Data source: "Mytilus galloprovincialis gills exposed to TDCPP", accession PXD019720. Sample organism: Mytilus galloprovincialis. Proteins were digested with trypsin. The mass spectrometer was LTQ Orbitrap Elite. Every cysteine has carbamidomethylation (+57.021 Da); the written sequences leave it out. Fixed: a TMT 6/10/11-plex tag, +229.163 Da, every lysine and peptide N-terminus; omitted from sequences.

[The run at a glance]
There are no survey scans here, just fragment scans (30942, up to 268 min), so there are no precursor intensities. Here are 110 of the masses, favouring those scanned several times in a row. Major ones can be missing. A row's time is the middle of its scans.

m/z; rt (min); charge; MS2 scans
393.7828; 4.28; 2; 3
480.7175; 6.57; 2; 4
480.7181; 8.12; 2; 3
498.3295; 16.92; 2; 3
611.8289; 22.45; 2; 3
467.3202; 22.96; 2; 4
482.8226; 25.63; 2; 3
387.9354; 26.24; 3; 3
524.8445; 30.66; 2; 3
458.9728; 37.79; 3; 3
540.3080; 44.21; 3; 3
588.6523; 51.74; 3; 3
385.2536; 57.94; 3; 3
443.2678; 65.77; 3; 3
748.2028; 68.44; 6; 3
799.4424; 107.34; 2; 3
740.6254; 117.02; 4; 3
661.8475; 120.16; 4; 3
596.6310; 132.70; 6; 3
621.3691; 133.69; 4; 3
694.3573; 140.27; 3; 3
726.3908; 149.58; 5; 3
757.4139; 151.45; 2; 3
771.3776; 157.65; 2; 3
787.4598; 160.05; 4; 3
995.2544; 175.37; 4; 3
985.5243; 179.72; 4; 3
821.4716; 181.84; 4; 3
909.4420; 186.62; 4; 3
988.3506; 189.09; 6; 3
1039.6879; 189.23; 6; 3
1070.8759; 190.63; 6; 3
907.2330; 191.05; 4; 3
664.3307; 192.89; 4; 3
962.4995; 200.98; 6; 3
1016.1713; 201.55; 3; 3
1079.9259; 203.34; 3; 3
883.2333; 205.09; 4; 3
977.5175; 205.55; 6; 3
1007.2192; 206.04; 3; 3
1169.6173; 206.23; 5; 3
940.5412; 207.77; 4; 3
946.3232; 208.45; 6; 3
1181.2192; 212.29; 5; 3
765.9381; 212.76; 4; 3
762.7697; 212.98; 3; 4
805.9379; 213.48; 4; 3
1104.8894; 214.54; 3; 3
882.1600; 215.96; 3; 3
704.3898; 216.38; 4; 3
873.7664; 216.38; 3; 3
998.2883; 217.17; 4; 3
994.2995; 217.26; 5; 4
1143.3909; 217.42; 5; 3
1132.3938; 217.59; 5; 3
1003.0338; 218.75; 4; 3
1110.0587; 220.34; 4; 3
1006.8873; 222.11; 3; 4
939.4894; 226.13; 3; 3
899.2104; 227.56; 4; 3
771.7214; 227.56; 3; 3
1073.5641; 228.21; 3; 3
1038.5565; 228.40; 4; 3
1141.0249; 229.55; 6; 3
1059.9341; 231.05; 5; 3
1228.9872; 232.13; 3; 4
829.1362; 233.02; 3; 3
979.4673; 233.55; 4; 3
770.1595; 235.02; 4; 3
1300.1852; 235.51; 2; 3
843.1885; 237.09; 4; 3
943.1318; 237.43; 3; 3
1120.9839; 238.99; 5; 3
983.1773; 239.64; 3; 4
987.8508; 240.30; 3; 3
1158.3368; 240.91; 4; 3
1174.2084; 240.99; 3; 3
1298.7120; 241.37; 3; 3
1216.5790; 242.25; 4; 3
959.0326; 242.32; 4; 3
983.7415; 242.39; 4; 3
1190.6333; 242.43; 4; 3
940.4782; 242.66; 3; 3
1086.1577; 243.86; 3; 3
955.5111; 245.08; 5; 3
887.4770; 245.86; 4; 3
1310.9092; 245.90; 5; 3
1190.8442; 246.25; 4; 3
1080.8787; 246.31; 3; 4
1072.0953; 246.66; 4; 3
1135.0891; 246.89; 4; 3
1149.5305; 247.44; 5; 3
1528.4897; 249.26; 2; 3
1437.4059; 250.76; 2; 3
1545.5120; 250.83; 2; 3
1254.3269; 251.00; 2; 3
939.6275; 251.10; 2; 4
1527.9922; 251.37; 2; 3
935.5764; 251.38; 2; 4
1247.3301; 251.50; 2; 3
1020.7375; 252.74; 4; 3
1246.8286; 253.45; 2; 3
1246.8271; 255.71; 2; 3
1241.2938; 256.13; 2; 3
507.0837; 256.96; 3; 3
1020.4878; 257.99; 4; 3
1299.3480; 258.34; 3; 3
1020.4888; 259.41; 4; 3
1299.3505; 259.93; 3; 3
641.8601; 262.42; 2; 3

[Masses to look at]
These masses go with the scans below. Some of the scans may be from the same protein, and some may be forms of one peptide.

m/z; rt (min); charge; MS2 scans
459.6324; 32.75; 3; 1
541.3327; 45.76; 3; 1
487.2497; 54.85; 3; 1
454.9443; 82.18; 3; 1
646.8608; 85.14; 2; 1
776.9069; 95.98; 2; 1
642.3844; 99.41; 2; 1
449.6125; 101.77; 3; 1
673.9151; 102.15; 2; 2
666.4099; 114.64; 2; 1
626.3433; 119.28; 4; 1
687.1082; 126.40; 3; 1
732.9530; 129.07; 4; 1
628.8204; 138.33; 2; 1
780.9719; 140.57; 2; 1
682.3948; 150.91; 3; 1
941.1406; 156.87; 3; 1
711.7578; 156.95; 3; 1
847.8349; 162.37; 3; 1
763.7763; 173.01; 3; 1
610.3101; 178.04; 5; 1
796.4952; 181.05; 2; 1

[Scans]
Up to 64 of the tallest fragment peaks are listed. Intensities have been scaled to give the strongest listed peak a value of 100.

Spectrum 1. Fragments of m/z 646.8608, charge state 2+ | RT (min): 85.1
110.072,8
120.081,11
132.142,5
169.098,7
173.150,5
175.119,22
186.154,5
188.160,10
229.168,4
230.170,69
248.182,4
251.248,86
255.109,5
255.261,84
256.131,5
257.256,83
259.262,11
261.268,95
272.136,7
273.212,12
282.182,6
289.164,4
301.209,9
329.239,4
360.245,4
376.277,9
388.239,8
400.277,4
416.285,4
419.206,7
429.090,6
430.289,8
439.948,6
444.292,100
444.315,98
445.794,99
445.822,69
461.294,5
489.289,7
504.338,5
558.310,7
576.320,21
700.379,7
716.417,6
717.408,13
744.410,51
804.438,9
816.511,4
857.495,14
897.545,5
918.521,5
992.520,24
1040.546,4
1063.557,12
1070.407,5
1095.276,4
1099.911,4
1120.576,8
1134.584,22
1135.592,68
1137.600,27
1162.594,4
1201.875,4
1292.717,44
Peak labels:
175.119 → y1
289.164 → y2
717.408 → y6
804.438 → y7
992.520 → y9
301.209 → b1
388.239 → b2
489.289 → b3
576.320 → b4
744.410 → b6
857.495 → b7
272.136 → y2-NH3
419.206 → y3-NH3
700.379 → y6-NH3
558.310 → b4-H2O
273.212 → a1
360.245 → a2
461.294 → a3
716.417 → a6
1292.717 → parent
120.081 → imm. F
230.170 → whole tag
Best hit: ASTSPALFNR
Confidence: 0.99
Close rivals: none close

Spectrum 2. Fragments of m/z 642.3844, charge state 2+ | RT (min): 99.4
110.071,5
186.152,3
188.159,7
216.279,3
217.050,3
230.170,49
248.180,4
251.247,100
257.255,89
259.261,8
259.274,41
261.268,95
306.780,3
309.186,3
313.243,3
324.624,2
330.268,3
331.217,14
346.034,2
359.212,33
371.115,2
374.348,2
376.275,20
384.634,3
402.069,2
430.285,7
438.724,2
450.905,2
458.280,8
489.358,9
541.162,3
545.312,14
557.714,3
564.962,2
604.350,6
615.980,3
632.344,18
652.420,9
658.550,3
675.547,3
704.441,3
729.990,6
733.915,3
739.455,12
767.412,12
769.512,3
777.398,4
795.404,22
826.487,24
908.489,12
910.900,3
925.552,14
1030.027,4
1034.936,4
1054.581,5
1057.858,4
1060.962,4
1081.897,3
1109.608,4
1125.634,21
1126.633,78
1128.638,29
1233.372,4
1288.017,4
Peak labels:
376.275 → y1
489.358 → y2
652.420 → y3
739.455 → y4
826.487 → y5
925.552 → y6
359.212 → b1
458.280 → b2
545.312 → b3
632.344 → b4
795.404 → b5
908.489 → b6
777.398 → b5-H2O
331.217 → a1
430.285 → a2
604.350 → a4
767.412 → a5
230.170 → whole tag
Best hit: EVSSYLK
Confidence: 0.99
Close rivals: none close

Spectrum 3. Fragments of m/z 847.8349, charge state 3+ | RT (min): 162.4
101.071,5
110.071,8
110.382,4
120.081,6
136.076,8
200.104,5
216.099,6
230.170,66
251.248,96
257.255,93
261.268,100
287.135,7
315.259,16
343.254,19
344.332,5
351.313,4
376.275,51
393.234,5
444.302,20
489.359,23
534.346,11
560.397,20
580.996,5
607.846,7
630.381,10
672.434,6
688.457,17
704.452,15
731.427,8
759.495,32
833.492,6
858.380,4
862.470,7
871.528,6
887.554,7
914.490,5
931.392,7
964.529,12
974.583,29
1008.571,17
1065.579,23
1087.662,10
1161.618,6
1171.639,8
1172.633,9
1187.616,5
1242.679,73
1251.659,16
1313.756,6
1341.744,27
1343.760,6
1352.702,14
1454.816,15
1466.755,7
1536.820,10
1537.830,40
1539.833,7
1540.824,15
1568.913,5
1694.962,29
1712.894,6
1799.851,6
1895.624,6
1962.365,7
Peak labels:
376.275 → y1
489.359 → y2
560.397 → y3
688.457 → y4
759.495 → y5
887.554 → y6
974.583 → y7
1087.662 → y8
393.234 → b1
1008.571 → b4
1171.639 → b5
1242.679 → b6
1341.744 → b7
1454.816 → b8
1313.756 → a7
287.135 → SQA internal
101.071 → imm. Q
136.076 → imm. Y
230.170 → whole tag
1172.633 → b5 isotope
Best hit: YKEEYAVLISQAQAIK
Confidence: 0.99
Close rivals: none close

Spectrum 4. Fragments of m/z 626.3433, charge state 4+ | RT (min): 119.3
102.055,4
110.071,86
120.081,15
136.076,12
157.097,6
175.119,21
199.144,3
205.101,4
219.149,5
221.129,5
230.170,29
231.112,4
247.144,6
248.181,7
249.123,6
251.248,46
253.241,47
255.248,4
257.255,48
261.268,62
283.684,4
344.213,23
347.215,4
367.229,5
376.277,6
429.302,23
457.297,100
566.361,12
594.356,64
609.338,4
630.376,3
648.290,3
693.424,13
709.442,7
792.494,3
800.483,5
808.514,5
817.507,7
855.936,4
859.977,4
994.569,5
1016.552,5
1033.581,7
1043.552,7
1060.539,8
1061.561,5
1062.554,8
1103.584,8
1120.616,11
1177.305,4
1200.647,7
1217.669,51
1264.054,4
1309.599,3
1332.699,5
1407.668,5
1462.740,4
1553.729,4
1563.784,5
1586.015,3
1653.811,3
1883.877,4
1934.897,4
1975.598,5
Peak labels:
175.119 → y1
817.507 → y5
1033.581 → y7
1120.616 → y8
1217.669 → y9
609.338 → y9^2
1462.740 → y11
855.936 → y13^2
344.213 → b1
457.297 → b2
594.356 → b3
693.424 → b4
347.215 → b4^2
792.494 → b5
630.376 → y3-NH3
800.483 → y5-NH3
1016.552 → y7-NH3
1103.584 → y8-NH3
1200.647 → y9-NH3
429.302 → a2
566.361 → a3
199.144 → VV internal
219.149 → VF-CO internal
221.129 → FT-CO internal
231.112 → FT-H2O internal
247.144 → VF internal
249.123 → FT internal
102.055 → imm. E
110.071 → imm. H
120.081 → imm. F
230.170 → whole tag
Best hit: NLHVVFTMNPSSEGLKDR
Confidence: 0.99
Close rivals: none close

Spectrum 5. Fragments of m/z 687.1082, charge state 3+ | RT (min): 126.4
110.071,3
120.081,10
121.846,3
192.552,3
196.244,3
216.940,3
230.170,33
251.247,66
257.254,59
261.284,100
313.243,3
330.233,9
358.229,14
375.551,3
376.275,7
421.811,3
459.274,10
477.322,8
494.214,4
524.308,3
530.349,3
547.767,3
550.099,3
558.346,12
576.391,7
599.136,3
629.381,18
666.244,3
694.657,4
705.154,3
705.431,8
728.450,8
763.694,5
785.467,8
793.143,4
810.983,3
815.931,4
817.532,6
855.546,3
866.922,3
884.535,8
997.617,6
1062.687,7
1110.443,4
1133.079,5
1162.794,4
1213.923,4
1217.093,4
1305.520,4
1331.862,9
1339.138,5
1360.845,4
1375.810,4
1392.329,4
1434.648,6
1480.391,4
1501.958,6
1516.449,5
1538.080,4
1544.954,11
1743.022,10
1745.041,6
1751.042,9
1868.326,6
Peak labels:
376.275 → y1
477.322 → y2
576.391 → y3
705.431 → y4
1062.687 → y5
1331.862 → y8
1501.958 → y10
358.229 → b1
459.274 → b2
558.346 → b3
629.381 → b4
728.450 → b5
785.467 → b6
884.535 → b7
997.617 → b8
330.233 → a1
530.349 → a3
230.170 → whole tag
Best hit: QTVAVGVIKEVTK
Confidence: 0.99
Close rivals: none close

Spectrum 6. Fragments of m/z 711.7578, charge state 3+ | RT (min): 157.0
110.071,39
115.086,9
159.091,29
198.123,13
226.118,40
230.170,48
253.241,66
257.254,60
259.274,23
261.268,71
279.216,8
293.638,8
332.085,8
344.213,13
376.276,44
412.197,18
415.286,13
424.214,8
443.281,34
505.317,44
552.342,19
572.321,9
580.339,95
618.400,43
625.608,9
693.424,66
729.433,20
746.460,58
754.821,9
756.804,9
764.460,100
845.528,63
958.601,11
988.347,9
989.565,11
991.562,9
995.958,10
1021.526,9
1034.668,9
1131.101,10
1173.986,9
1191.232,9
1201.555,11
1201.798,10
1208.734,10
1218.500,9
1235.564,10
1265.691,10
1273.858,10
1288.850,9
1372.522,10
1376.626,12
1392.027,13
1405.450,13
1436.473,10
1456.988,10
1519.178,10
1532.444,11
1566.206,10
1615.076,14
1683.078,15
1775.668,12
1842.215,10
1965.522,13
Peak labels:
376.276 → y1
505.317 → y2
618.400 → y3
746.460 → y4
845.528 → y5
344.213 → b1
443.281 → b2
580.339 → b3
693.424 → b4
764.460 → b5
989.565 → b7
729.433 → y4-NH3
415.286 → a2
552.342 → a3
198.123 → PQ-CO internal
226.118 → PQ internal
412.197 → PQW internal
110.071 → imm. H
159.091 → imm. W
230.170 → whole tag
Best hit: NVHLAPQWLVQLEK
Confidence: 0.99
Close rivals: none close

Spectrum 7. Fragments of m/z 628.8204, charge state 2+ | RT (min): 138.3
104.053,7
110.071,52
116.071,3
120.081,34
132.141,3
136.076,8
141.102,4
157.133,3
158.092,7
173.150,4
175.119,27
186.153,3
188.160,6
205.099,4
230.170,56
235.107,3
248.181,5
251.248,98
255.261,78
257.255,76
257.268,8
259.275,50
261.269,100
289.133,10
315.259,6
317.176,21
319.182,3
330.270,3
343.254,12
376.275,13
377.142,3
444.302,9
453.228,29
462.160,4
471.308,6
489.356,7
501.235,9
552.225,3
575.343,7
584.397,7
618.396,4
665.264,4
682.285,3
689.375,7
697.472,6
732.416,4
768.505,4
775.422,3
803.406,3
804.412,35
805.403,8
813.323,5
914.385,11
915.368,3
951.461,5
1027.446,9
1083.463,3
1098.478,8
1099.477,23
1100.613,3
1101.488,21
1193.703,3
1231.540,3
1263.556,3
Peak labels:
175.119 → y1
453.228 → y3
914.385 → y7
343.254 → b1
444.302 → b2
575.343 → b3
804.412 → b5
158.092 → y1-NH3
289.133 → y2-NH3
315.259 → a1
377.142 → NDF internal
104.053 → imm. M
120.081 → imm. F
230.170 → whole tag
Best hit: LTMNDFMR
Confidence: 0.99
Close rivals: none close

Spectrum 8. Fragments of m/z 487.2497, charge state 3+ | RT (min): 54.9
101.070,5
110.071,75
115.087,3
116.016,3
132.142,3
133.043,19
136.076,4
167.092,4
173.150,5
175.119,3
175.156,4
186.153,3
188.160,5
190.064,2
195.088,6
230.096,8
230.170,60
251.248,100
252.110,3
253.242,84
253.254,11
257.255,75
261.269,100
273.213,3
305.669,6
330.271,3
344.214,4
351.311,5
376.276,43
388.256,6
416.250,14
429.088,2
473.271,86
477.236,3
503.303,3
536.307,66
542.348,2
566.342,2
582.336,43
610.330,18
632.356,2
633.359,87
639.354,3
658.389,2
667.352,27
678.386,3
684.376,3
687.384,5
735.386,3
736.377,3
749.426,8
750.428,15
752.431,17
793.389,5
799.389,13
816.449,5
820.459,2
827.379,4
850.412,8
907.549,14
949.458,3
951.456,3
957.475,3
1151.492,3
Peak labels:
376.276 → y1
536.307 → y2
633.359 → y3
793.389 → y4
850.412 → y5
416.250 → b1
473.271 → b2
610.330 → b3
305.669 → b3^2
667.352 → b4
827.379 → b5
388.256 → a1
582.336 → a3
639.354 → a4
799.389 → a5
167.092 → GH-CO internal
195.088 → GH internal
252.110 → GHG internal
110.071 → imm. H
133.043 → imm. C(cam)
230.170 → whole tag
Best hit: WGHGCPCK
Confidence: 0.99
Close rivals: none close

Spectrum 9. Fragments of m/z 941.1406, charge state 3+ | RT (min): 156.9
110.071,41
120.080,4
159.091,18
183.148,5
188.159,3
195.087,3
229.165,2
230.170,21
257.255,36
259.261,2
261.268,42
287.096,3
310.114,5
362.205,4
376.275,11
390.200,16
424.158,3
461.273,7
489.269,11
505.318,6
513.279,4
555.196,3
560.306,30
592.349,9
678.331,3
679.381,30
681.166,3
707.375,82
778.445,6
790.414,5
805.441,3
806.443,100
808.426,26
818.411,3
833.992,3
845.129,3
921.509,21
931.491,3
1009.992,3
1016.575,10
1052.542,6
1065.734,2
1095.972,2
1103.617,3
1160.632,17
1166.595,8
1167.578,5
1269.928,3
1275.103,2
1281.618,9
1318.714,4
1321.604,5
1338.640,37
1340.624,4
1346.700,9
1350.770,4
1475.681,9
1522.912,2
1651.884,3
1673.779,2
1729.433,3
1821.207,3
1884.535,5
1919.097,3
Peak labels:
376.275 → y1
505.318 → y2
592.349 → y3
679.381 → y4
808.426 → y5
921.509 → y6
1052.542 → y7
1166.595 → y8
1281.618 → y9
1338.640 → y10
390.200 → b1
489.269 → b2
560.306 → b3
707.375 → b4
806.443 → b5
1016.575 → b7
1103.617 → b8
1160.632 → b9
1346.700 → b10
790.414 → y5-H2O
1321.604 → y10-NH3
362.205 → a1
461.273 → a2
778.445 → a5
1318.714 → a10
195.087 → HG internal
287.096 → GDN internal
310.114 → HGD internal
424.158 → HGDN internal
678.331 → PISGWH internal
110.071 → imm. H
120.080 → imm. F
159.091 → imm. W
230.170 → whole tag
Best hit: CVAFVPISGWHGDNMIESSEK
Confidence: 0.99
Close rivals: none close

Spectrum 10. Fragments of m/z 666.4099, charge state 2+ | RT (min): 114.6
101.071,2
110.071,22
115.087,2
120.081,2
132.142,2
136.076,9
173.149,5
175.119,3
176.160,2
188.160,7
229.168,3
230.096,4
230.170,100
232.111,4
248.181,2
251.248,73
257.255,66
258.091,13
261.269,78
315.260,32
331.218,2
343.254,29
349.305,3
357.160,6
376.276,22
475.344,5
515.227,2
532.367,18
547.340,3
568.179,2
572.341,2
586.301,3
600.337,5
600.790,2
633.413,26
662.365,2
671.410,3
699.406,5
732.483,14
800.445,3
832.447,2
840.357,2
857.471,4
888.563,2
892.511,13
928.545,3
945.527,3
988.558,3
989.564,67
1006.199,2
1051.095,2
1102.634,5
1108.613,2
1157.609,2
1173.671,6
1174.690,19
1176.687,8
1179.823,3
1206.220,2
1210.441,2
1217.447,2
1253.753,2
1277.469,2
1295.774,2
Peak labels:
376.276 → y1
475.344 → y2
532.367 → y3
633.413 → y4
732.483 → y5
892.511 → y6
989.564 → y7
343.254 → b1
600.337 → b3
699.406 → b4
857.471 → b6
315.260 → a1
572.341 → a3
671.410 → a4
357.160 → PCV internal
515.227 → PCVTG internal
230.170 → whole tag
Best hit: LPCVTGVK
Confidence: 0.99
Close rivals: none close

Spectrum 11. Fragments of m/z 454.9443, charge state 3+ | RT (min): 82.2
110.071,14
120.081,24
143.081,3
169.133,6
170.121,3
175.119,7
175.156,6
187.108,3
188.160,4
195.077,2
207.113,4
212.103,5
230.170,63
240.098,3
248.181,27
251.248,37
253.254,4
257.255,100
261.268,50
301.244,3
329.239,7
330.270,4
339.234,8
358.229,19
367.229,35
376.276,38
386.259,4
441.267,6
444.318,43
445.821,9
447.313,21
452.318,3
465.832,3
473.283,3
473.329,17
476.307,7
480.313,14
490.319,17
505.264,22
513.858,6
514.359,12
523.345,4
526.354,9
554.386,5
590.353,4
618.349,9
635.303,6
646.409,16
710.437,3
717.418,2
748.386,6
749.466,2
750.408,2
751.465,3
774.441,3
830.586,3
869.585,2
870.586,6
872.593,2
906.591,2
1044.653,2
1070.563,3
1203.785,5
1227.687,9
Peak labels:
376.276 → y1
490.319 → y2
646.409 → y4
358.229 → b1
505.264 → b2
618.349 → b3
717.418 → b4
774.441 → b5
441.267 → b2-CH4SO
710.437 → b5-CH4SO
590.353 → a3
230.170 → whole tag
Best hit: QM(+15.99)IVGVNK
Confidence: 0.99
Close rivals: none close

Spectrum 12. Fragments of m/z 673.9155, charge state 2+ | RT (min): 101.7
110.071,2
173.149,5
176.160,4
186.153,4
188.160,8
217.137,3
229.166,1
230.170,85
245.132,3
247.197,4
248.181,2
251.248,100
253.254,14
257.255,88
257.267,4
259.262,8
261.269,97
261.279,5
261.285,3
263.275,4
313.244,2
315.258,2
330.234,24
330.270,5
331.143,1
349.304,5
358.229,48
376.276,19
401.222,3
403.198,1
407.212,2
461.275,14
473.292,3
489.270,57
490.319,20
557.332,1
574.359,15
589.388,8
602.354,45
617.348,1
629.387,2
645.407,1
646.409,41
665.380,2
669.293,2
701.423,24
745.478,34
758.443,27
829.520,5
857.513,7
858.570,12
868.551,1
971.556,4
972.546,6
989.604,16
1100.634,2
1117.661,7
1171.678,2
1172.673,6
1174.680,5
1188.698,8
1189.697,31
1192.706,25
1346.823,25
Compared with scan 11, the neutral mass is about 15.99 Da lighter. Recurring here: that scan's b1, y1, y2 and y4. Shifted by that mass: scan 11's b2 to 489.270, b3 to 602.354, b4 to 701.423, b5 to 758.443.
Peak labels:
376.276 → y1
490.319 → y2
589.388 → y3
646.409 → y4
745.478 → y5
858.570 → y6
989.604 → y7
358.229 → b1
489.270 → b2
602.354 → b3
701.423 → b4
758.443 → b5
857.513 → b6
971.556 → b7
473.292 → y2-NH3
629.387 → y4-NH3
330.234 → a1
461.275 → a2
574.359 → a3
829.520 → a6
1346.823 → parent
217.137 → MI-CO internal
245.132 → MI internal
401.222 → MIVG internal
230.170 → whole tag
Best hit: QMIVGVNK
Confidence: 0.99
Close rivals: none close

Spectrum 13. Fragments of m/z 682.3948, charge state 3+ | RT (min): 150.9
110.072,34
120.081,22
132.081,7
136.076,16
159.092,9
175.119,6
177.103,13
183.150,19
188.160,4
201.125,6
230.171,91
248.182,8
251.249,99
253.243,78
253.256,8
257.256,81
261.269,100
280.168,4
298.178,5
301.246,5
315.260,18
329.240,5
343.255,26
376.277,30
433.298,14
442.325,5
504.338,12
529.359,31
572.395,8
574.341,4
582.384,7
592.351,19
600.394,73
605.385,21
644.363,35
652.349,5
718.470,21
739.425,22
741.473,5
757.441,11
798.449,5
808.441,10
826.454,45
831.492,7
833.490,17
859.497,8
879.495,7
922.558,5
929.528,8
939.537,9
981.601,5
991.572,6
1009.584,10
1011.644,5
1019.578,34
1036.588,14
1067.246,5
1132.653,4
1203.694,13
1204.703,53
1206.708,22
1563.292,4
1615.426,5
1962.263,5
Peak labels:
376.277 → y1
592.351 → y3
739.425 → y4
826.454 → y5
939.537 → y6
1036.588 → y7
329.240 → b1
442.325 → b2
529.359 → b3
600.394 → b4
922.558 → b8
1009.584 → b9
574.341 → y3-H2O
808.441 → y5-H2O
582.384 → b4-H2O
991.572 → b9-H2O
301.246 → a1
572.395 → a4
981.601 → a9
280.168 → SPI-H2O internal
298.178 → SPI internal
120.081 → imm. F
230.171 → whole tag
Best hit: VLSAPPGASPISFSEK
Confidence: 0.99
Close rivals: none close

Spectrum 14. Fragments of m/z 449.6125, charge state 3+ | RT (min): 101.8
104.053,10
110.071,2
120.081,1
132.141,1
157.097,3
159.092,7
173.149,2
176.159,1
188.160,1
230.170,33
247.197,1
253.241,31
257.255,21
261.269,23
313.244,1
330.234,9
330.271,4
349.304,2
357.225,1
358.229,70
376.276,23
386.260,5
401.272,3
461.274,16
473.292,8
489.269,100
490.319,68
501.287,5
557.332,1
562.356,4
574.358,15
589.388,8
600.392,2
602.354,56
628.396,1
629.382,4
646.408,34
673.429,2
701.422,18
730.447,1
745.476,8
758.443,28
The same neutral mass as scan 12, in a different charge state and at about the same time. Recurring here: that scan's b3, b4, b5, y1, y2, y3, y4 and y5.
Peak labels:
376.276 → y1
490.319 → y2
589.388 → y3
646.408 → y4
745.476 → y5
358.229 → b1
489.269 → b2
602.354 → b3
701.422 → b4
758.443 → b5
473.292 → y2-NH3
628.396 → y4-H2O
629.382 → y4-NH3
330.234 → a1
461.274 → a2
574.358 → a3
673.429 → a4
730.447 → a5
157.097 → VG internal
104.053 → imm. M
230.170 → whole tag
Best hit: QMIVGVNK
Confidence: 0.99
Close rivals: none close

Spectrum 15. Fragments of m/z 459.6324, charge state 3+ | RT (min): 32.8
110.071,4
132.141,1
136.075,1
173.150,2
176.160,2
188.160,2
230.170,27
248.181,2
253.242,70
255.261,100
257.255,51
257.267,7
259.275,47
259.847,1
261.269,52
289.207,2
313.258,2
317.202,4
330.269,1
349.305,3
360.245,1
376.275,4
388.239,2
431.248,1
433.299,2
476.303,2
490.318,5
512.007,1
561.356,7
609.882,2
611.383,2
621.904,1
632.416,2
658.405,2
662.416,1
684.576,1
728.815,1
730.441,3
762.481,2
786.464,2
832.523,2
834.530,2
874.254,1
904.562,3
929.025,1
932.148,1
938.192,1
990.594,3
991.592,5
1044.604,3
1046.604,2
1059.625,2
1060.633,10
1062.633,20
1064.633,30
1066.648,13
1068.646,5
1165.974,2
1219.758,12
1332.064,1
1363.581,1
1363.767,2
Peak labels:
376.275 → y1
433.299 → y2
490.318 → y3
561.356 → y4
317.202 → b1
388.239 → b2
289.207 → a1
360.245 → a2
230.170 → whole tag
Best hit: SAAKAGGK
Confidence: 0.90
Close rivals: none close

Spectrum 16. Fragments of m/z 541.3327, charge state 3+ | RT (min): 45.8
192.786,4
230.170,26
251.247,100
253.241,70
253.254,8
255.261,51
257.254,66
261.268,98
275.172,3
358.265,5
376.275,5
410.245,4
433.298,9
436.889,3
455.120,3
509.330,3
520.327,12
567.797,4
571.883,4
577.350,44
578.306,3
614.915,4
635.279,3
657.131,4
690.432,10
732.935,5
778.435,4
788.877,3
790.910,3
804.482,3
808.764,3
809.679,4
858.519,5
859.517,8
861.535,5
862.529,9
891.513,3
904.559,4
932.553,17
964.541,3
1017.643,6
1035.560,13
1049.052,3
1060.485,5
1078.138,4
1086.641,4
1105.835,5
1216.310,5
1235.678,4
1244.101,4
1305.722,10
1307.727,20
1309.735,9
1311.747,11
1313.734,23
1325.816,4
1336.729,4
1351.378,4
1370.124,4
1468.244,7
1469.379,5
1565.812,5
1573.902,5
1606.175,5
Peak labels:
376.275 → y1
433.298 → y2
520.327 → y3
577.350 → y4
690.432 → y5
804.482 → y6
891.513 → y7
1035.560 → y9
932.553 → b5
358.265 → y1-H2O
904.559 → a5
230.170 → whole tag
Best hit: KGSSNIGSGK
Confidence: 0.90
Close rivals: none close

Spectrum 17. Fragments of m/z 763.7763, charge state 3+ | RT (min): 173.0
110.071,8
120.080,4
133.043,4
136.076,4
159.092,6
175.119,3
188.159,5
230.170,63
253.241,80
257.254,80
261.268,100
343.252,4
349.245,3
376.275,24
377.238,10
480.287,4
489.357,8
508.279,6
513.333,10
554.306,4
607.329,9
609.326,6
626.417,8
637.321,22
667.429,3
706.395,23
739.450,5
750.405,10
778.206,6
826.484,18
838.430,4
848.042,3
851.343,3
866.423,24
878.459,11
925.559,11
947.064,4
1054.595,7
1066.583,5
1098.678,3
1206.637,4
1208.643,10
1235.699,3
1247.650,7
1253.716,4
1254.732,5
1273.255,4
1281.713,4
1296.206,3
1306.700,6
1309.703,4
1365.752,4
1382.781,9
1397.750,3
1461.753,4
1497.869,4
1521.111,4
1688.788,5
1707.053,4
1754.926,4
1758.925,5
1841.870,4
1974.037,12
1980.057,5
Against scan 2, this peptide measures about 1005.55 Da heavier. Shared peaks include that scan's y1, y2, y4, y5 and y6.
Peak labels:
376.275 → y1
489.357 → y2
739.450 → y4
826.484 → y5
925.559 → y6
1054.595 → y7
377.238 → b1
508.279 → b2
637.321 → b3
750.405 → b4
878.459 → b5
349.245 → a1
480.287 → a2
609.326 → a3
120.080 → imm. F
136.076 → imm. Y
230.170 → whole tag
Best hit: FMEIQKEVSSYLK
Confidence: 0.99
Close rivals: none close

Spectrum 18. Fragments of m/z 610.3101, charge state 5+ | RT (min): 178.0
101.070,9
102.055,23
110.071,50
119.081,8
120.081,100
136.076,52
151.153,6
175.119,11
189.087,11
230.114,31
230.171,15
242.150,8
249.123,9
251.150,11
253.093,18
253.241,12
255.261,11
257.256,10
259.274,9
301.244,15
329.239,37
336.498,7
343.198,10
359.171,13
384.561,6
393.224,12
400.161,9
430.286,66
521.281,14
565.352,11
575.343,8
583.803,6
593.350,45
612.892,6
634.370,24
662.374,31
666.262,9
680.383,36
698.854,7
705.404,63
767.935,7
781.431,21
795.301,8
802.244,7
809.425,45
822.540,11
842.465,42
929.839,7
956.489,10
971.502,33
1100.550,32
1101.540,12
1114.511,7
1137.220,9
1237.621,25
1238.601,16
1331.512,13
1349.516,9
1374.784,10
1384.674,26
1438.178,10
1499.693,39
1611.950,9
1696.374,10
Peak labels:
175.119 → y1
393.224 → y3
521.281 → y4
634.370 → y5
705.404 → y6
842.465 → y7
971.502 → y8
1100.550 → y9
1237.621 → y10
1384.674 → y11
1499.693 → y12
329.239 → b1
430.286 → b2
593.350 → b3
680.383 → b4
809.425 → b5
956.489 → b6
575.343 → b3-H2O
662.374 → b4-H2O
301.244 → a1
565.352 → a3
781.431 → a5
230.114 → TQ internal
242.150 → QL internal
249.123 → FT internal
251.150 → IH internal
253.093 → HD internal
343.198 → TQL internal
400.161 → HDF internal
101.070 → imm. Q
102.055 → imm. E
110.071 → imm. H
120.081 → imm. F
136.076 → imm. Y
230.171 → whole tag
Best hit: VTYSEFTQLIHDFHEEHALQAFR
Confidence: 0.99
Close rivals: none close

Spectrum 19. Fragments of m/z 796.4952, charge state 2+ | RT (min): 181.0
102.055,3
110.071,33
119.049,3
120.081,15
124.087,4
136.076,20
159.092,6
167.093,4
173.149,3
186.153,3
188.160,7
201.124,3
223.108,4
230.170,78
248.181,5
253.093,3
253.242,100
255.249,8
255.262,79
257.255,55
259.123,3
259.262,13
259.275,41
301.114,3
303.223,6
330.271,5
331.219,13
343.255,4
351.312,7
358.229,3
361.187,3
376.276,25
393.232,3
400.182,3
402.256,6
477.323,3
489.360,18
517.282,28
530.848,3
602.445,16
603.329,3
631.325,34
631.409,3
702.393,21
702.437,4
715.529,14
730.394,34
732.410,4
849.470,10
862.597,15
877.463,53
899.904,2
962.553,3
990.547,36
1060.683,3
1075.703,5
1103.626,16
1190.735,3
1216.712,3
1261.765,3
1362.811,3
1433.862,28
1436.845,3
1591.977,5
Peak labels:
376.276 → y1
489.360 → y2
602.445 → y3
715.529 → y4
862.597 → y5
1075.703 → y7
1190.735 → y8
1261.765 → y9
331.219 → b1
402.256 → b2
517.282 → b3
631.325 → b4
730.394 → b5
877.463 → b6
990.547 → b7
1103.626 → b8
1216.712 → b9
303.223 → a1
603.329 → a4
849.470 → a6
962.553 → a7
1591.977 → parent
301.114 → ADN internal
361.187 → NVF internal
400.182 → ADNV internal
120.081 → imm. F
230.170 → whole tag
Best hit: TADNVFLLLK
Confidence: 0.99
Close rivals: none close

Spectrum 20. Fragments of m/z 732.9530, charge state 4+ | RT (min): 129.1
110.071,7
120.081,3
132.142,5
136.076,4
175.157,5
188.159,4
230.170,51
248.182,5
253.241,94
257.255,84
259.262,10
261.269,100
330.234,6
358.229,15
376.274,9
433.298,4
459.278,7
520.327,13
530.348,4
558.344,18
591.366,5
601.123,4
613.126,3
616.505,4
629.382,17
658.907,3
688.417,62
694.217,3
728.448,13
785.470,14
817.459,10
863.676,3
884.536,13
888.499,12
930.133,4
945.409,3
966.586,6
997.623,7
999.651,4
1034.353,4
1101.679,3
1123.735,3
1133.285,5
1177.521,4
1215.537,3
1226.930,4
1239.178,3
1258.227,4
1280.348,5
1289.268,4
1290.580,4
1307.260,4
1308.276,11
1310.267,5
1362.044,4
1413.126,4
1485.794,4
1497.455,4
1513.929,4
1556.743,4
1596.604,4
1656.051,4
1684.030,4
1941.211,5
Relative to scan 5, this peptide measures about 869.48 Da heavier. The peaks in common include that scan's b2, b3, b4, b5, b6, b7, b8 and y1.
Peak labels:
376.274 → y1
433.298 → y2
520.327 → y3
591.366 → y4
688.417 → y5
817.459 → y6
888.499 → y7
966.586 → y12^2
358.229 → b1
459.278 → b2
558.344 → b3
629.382 → b4
728.448 → b5
785.470 → b6
884.536 → b7
997.623 → b8
1684.030 → b12
330.234 → a1
530.348 → a3
1656.051 → a12
230.170 → whole tag
Best hit: QTVAVGVIKEVTKAEPASGK
Confidence: 0.99
Close rivals: none close

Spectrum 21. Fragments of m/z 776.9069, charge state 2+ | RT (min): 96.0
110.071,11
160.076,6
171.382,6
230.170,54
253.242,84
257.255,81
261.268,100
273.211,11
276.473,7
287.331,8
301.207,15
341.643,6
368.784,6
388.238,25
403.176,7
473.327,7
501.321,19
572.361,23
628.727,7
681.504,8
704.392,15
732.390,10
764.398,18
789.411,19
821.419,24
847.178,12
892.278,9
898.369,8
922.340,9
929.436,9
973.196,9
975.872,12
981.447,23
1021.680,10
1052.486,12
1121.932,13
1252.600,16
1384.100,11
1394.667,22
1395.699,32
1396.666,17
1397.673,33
Peak labels:
764.398 → y4
821.419 → y5
981.447 → y6
1052.486 → y7
1252.600 → y9
301.207 → b1
388.238 → b2
501.321 → b3
572.361 → b4
732.390 → b5
789.411 → b6
273.211 → a1
473.327 → a3
704.392 → a5
230.170 → whole tag
Best hit: ASLACGPMCK
Confidence: 0.99
Close rivals: none close

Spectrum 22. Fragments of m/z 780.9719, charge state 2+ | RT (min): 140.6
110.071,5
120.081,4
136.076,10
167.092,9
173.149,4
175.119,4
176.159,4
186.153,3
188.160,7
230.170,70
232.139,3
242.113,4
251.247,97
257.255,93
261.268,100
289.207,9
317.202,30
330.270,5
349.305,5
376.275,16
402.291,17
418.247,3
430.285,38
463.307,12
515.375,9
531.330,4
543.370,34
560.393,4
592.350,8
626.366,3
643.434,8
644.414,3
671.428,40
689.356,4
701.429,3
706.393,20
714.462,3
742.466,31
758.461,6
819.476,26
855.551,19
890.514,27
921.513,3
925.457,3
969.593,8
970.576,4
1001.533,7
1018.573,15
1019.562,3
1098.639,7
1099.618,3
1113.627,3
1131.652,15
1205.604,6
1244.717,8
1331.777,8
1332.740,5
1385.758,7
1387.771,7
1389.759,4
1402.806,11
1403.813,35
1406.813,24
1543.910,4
Peak labels:
376.275 → y1
463.307 → y2
592.350 → y3
706.393 → y4
819.476 → y5
890.514 → y6
1018.573 → y7
1131.652 → y8
317.202 → b1
430.285 → b2
543.370 → b3
671.428 → b4
742.466 → b5
855.551 → b6
969.593 → b7
1098.639 → b8
289.207 → a1
402.291 → a2
515.375 → a3
643.434 → a4
230.170 → whole tag
Best hit: SLLQALNESK
Confidence: 0.99
Close rivals: none close

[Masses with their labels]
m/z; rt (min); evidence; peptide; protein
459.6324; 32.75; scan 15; SAAKAGGK; EF1-alpha
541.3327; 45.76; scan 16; KGSSNIGSGK; PDZ domain-containing protein GIPC (A0A8B6EDJ9)
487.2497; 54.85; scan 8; WGHGCPCK; a variant or close relative of alpha-L-fucosidase (A0A8B6GG04)
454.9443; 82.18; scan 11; QM(+15.99)IVGVNK; EF1-alpha
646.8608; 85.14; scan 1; ASTSPALFNR; Dynein heavy chain 1, cytosolic (A0A8B6BRE7)
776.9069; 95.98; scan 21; ASLACGPMCK; Dynein heavy chain 1, cytosolic (A0A8B6BRE7)
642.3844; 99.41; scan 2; EVSSYLK; EF1-alpha
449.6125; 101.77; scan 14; QMIVGVNK; EF1-alpha
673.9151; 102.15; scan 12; QMIVGVNK; EF1-alpha
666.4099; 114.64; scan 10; LPCVTGVK; Alanine--glyoxylate aminotransferase (A0A8B6DK82)
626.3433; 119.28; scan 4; NLHVVFTMNPSSEGLKDR; Dynein heavy chain 1, cytosolic (A0A8B6BRE7)
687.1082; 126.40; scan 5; QTVAVGVIKEVTK; EF1-alpha
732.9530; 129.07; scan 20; QTVAVGVIKEVTKAEPASGK; EF1-alpha
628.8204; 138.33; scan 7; LTMNDFMR; dolichyl-diphosphooligosaccharide--protein glycotransferase (A0A8B6GD52)
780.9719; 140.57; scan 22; SLLQALNESK; Dynein heavy chain 1, cytosolic (A0A8B6BRE7)
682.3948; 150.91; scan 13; VLSAPPGASPISFSEK; Alanine--glyoxylate aminotransferase (A0A8B6DK82)
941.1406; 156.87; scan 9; CVAFVPISGWHGDNMIESSEK; EF1-alpha
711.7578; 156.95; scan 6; NVHLAPQWLVQLEK; Dynein heavy chain 1, cytosolic (A0A8B6BRE7)
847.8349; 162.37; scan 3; YKEEYAVLISQAQAIK; Dynein heavy chain 1, cytosolic (A0A8B6BRE7)
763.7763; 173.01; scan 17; FMEIQKEVSSYLK; EF1-alpha
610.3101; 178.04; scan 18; VTYSEFTQLIHDFHEEHALQAFR; dolichyl-diphosphooligosaccharide--protein glycotransferase (A0A8B6GD52)
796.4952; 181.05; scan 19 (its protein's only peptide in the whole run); TADNVFLLLK; Cystatin domain-containing protein (A0A8B6FV87) (rests on one peptide)

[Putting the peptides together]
- Scans 1, 3, 4, 6, 21 and 22: 6 peptides of Dynein heavy chain 1, cytosolic (MGAL_10B028898, A0A8B6BRE7). These scans cover residues 1153-1180, 1477-1486, 1539-1554, 1840-1849 and 2190-2203 of its 2755 residues.
- Scans 2, 5, 9, 11, 12, 14, 15, 17 and 20: 7 peptides of Elongation factor 1-alpha (EF1-alpha, Q6BD10). These scans cover residues 147-154, 167-179, 187-207, 431-450 and 454-461 of its 462 residues.
- Scans 7 and 18: 2 peptides of dolichyl-diphosphooligosaccharide--protein glycotransferase (MGAL_10B040928, A0A8B6GD52). These scans cover residues 640-662 and 905-912 of its 1162 residues.
- Scans 10 and 13: 2 peptides of Alanine--glyoxylate aminotransferase (MGAL_10B003158, A0A8B6DK82). These scans cover residues 240-255 and 348-355 of its 423 residues.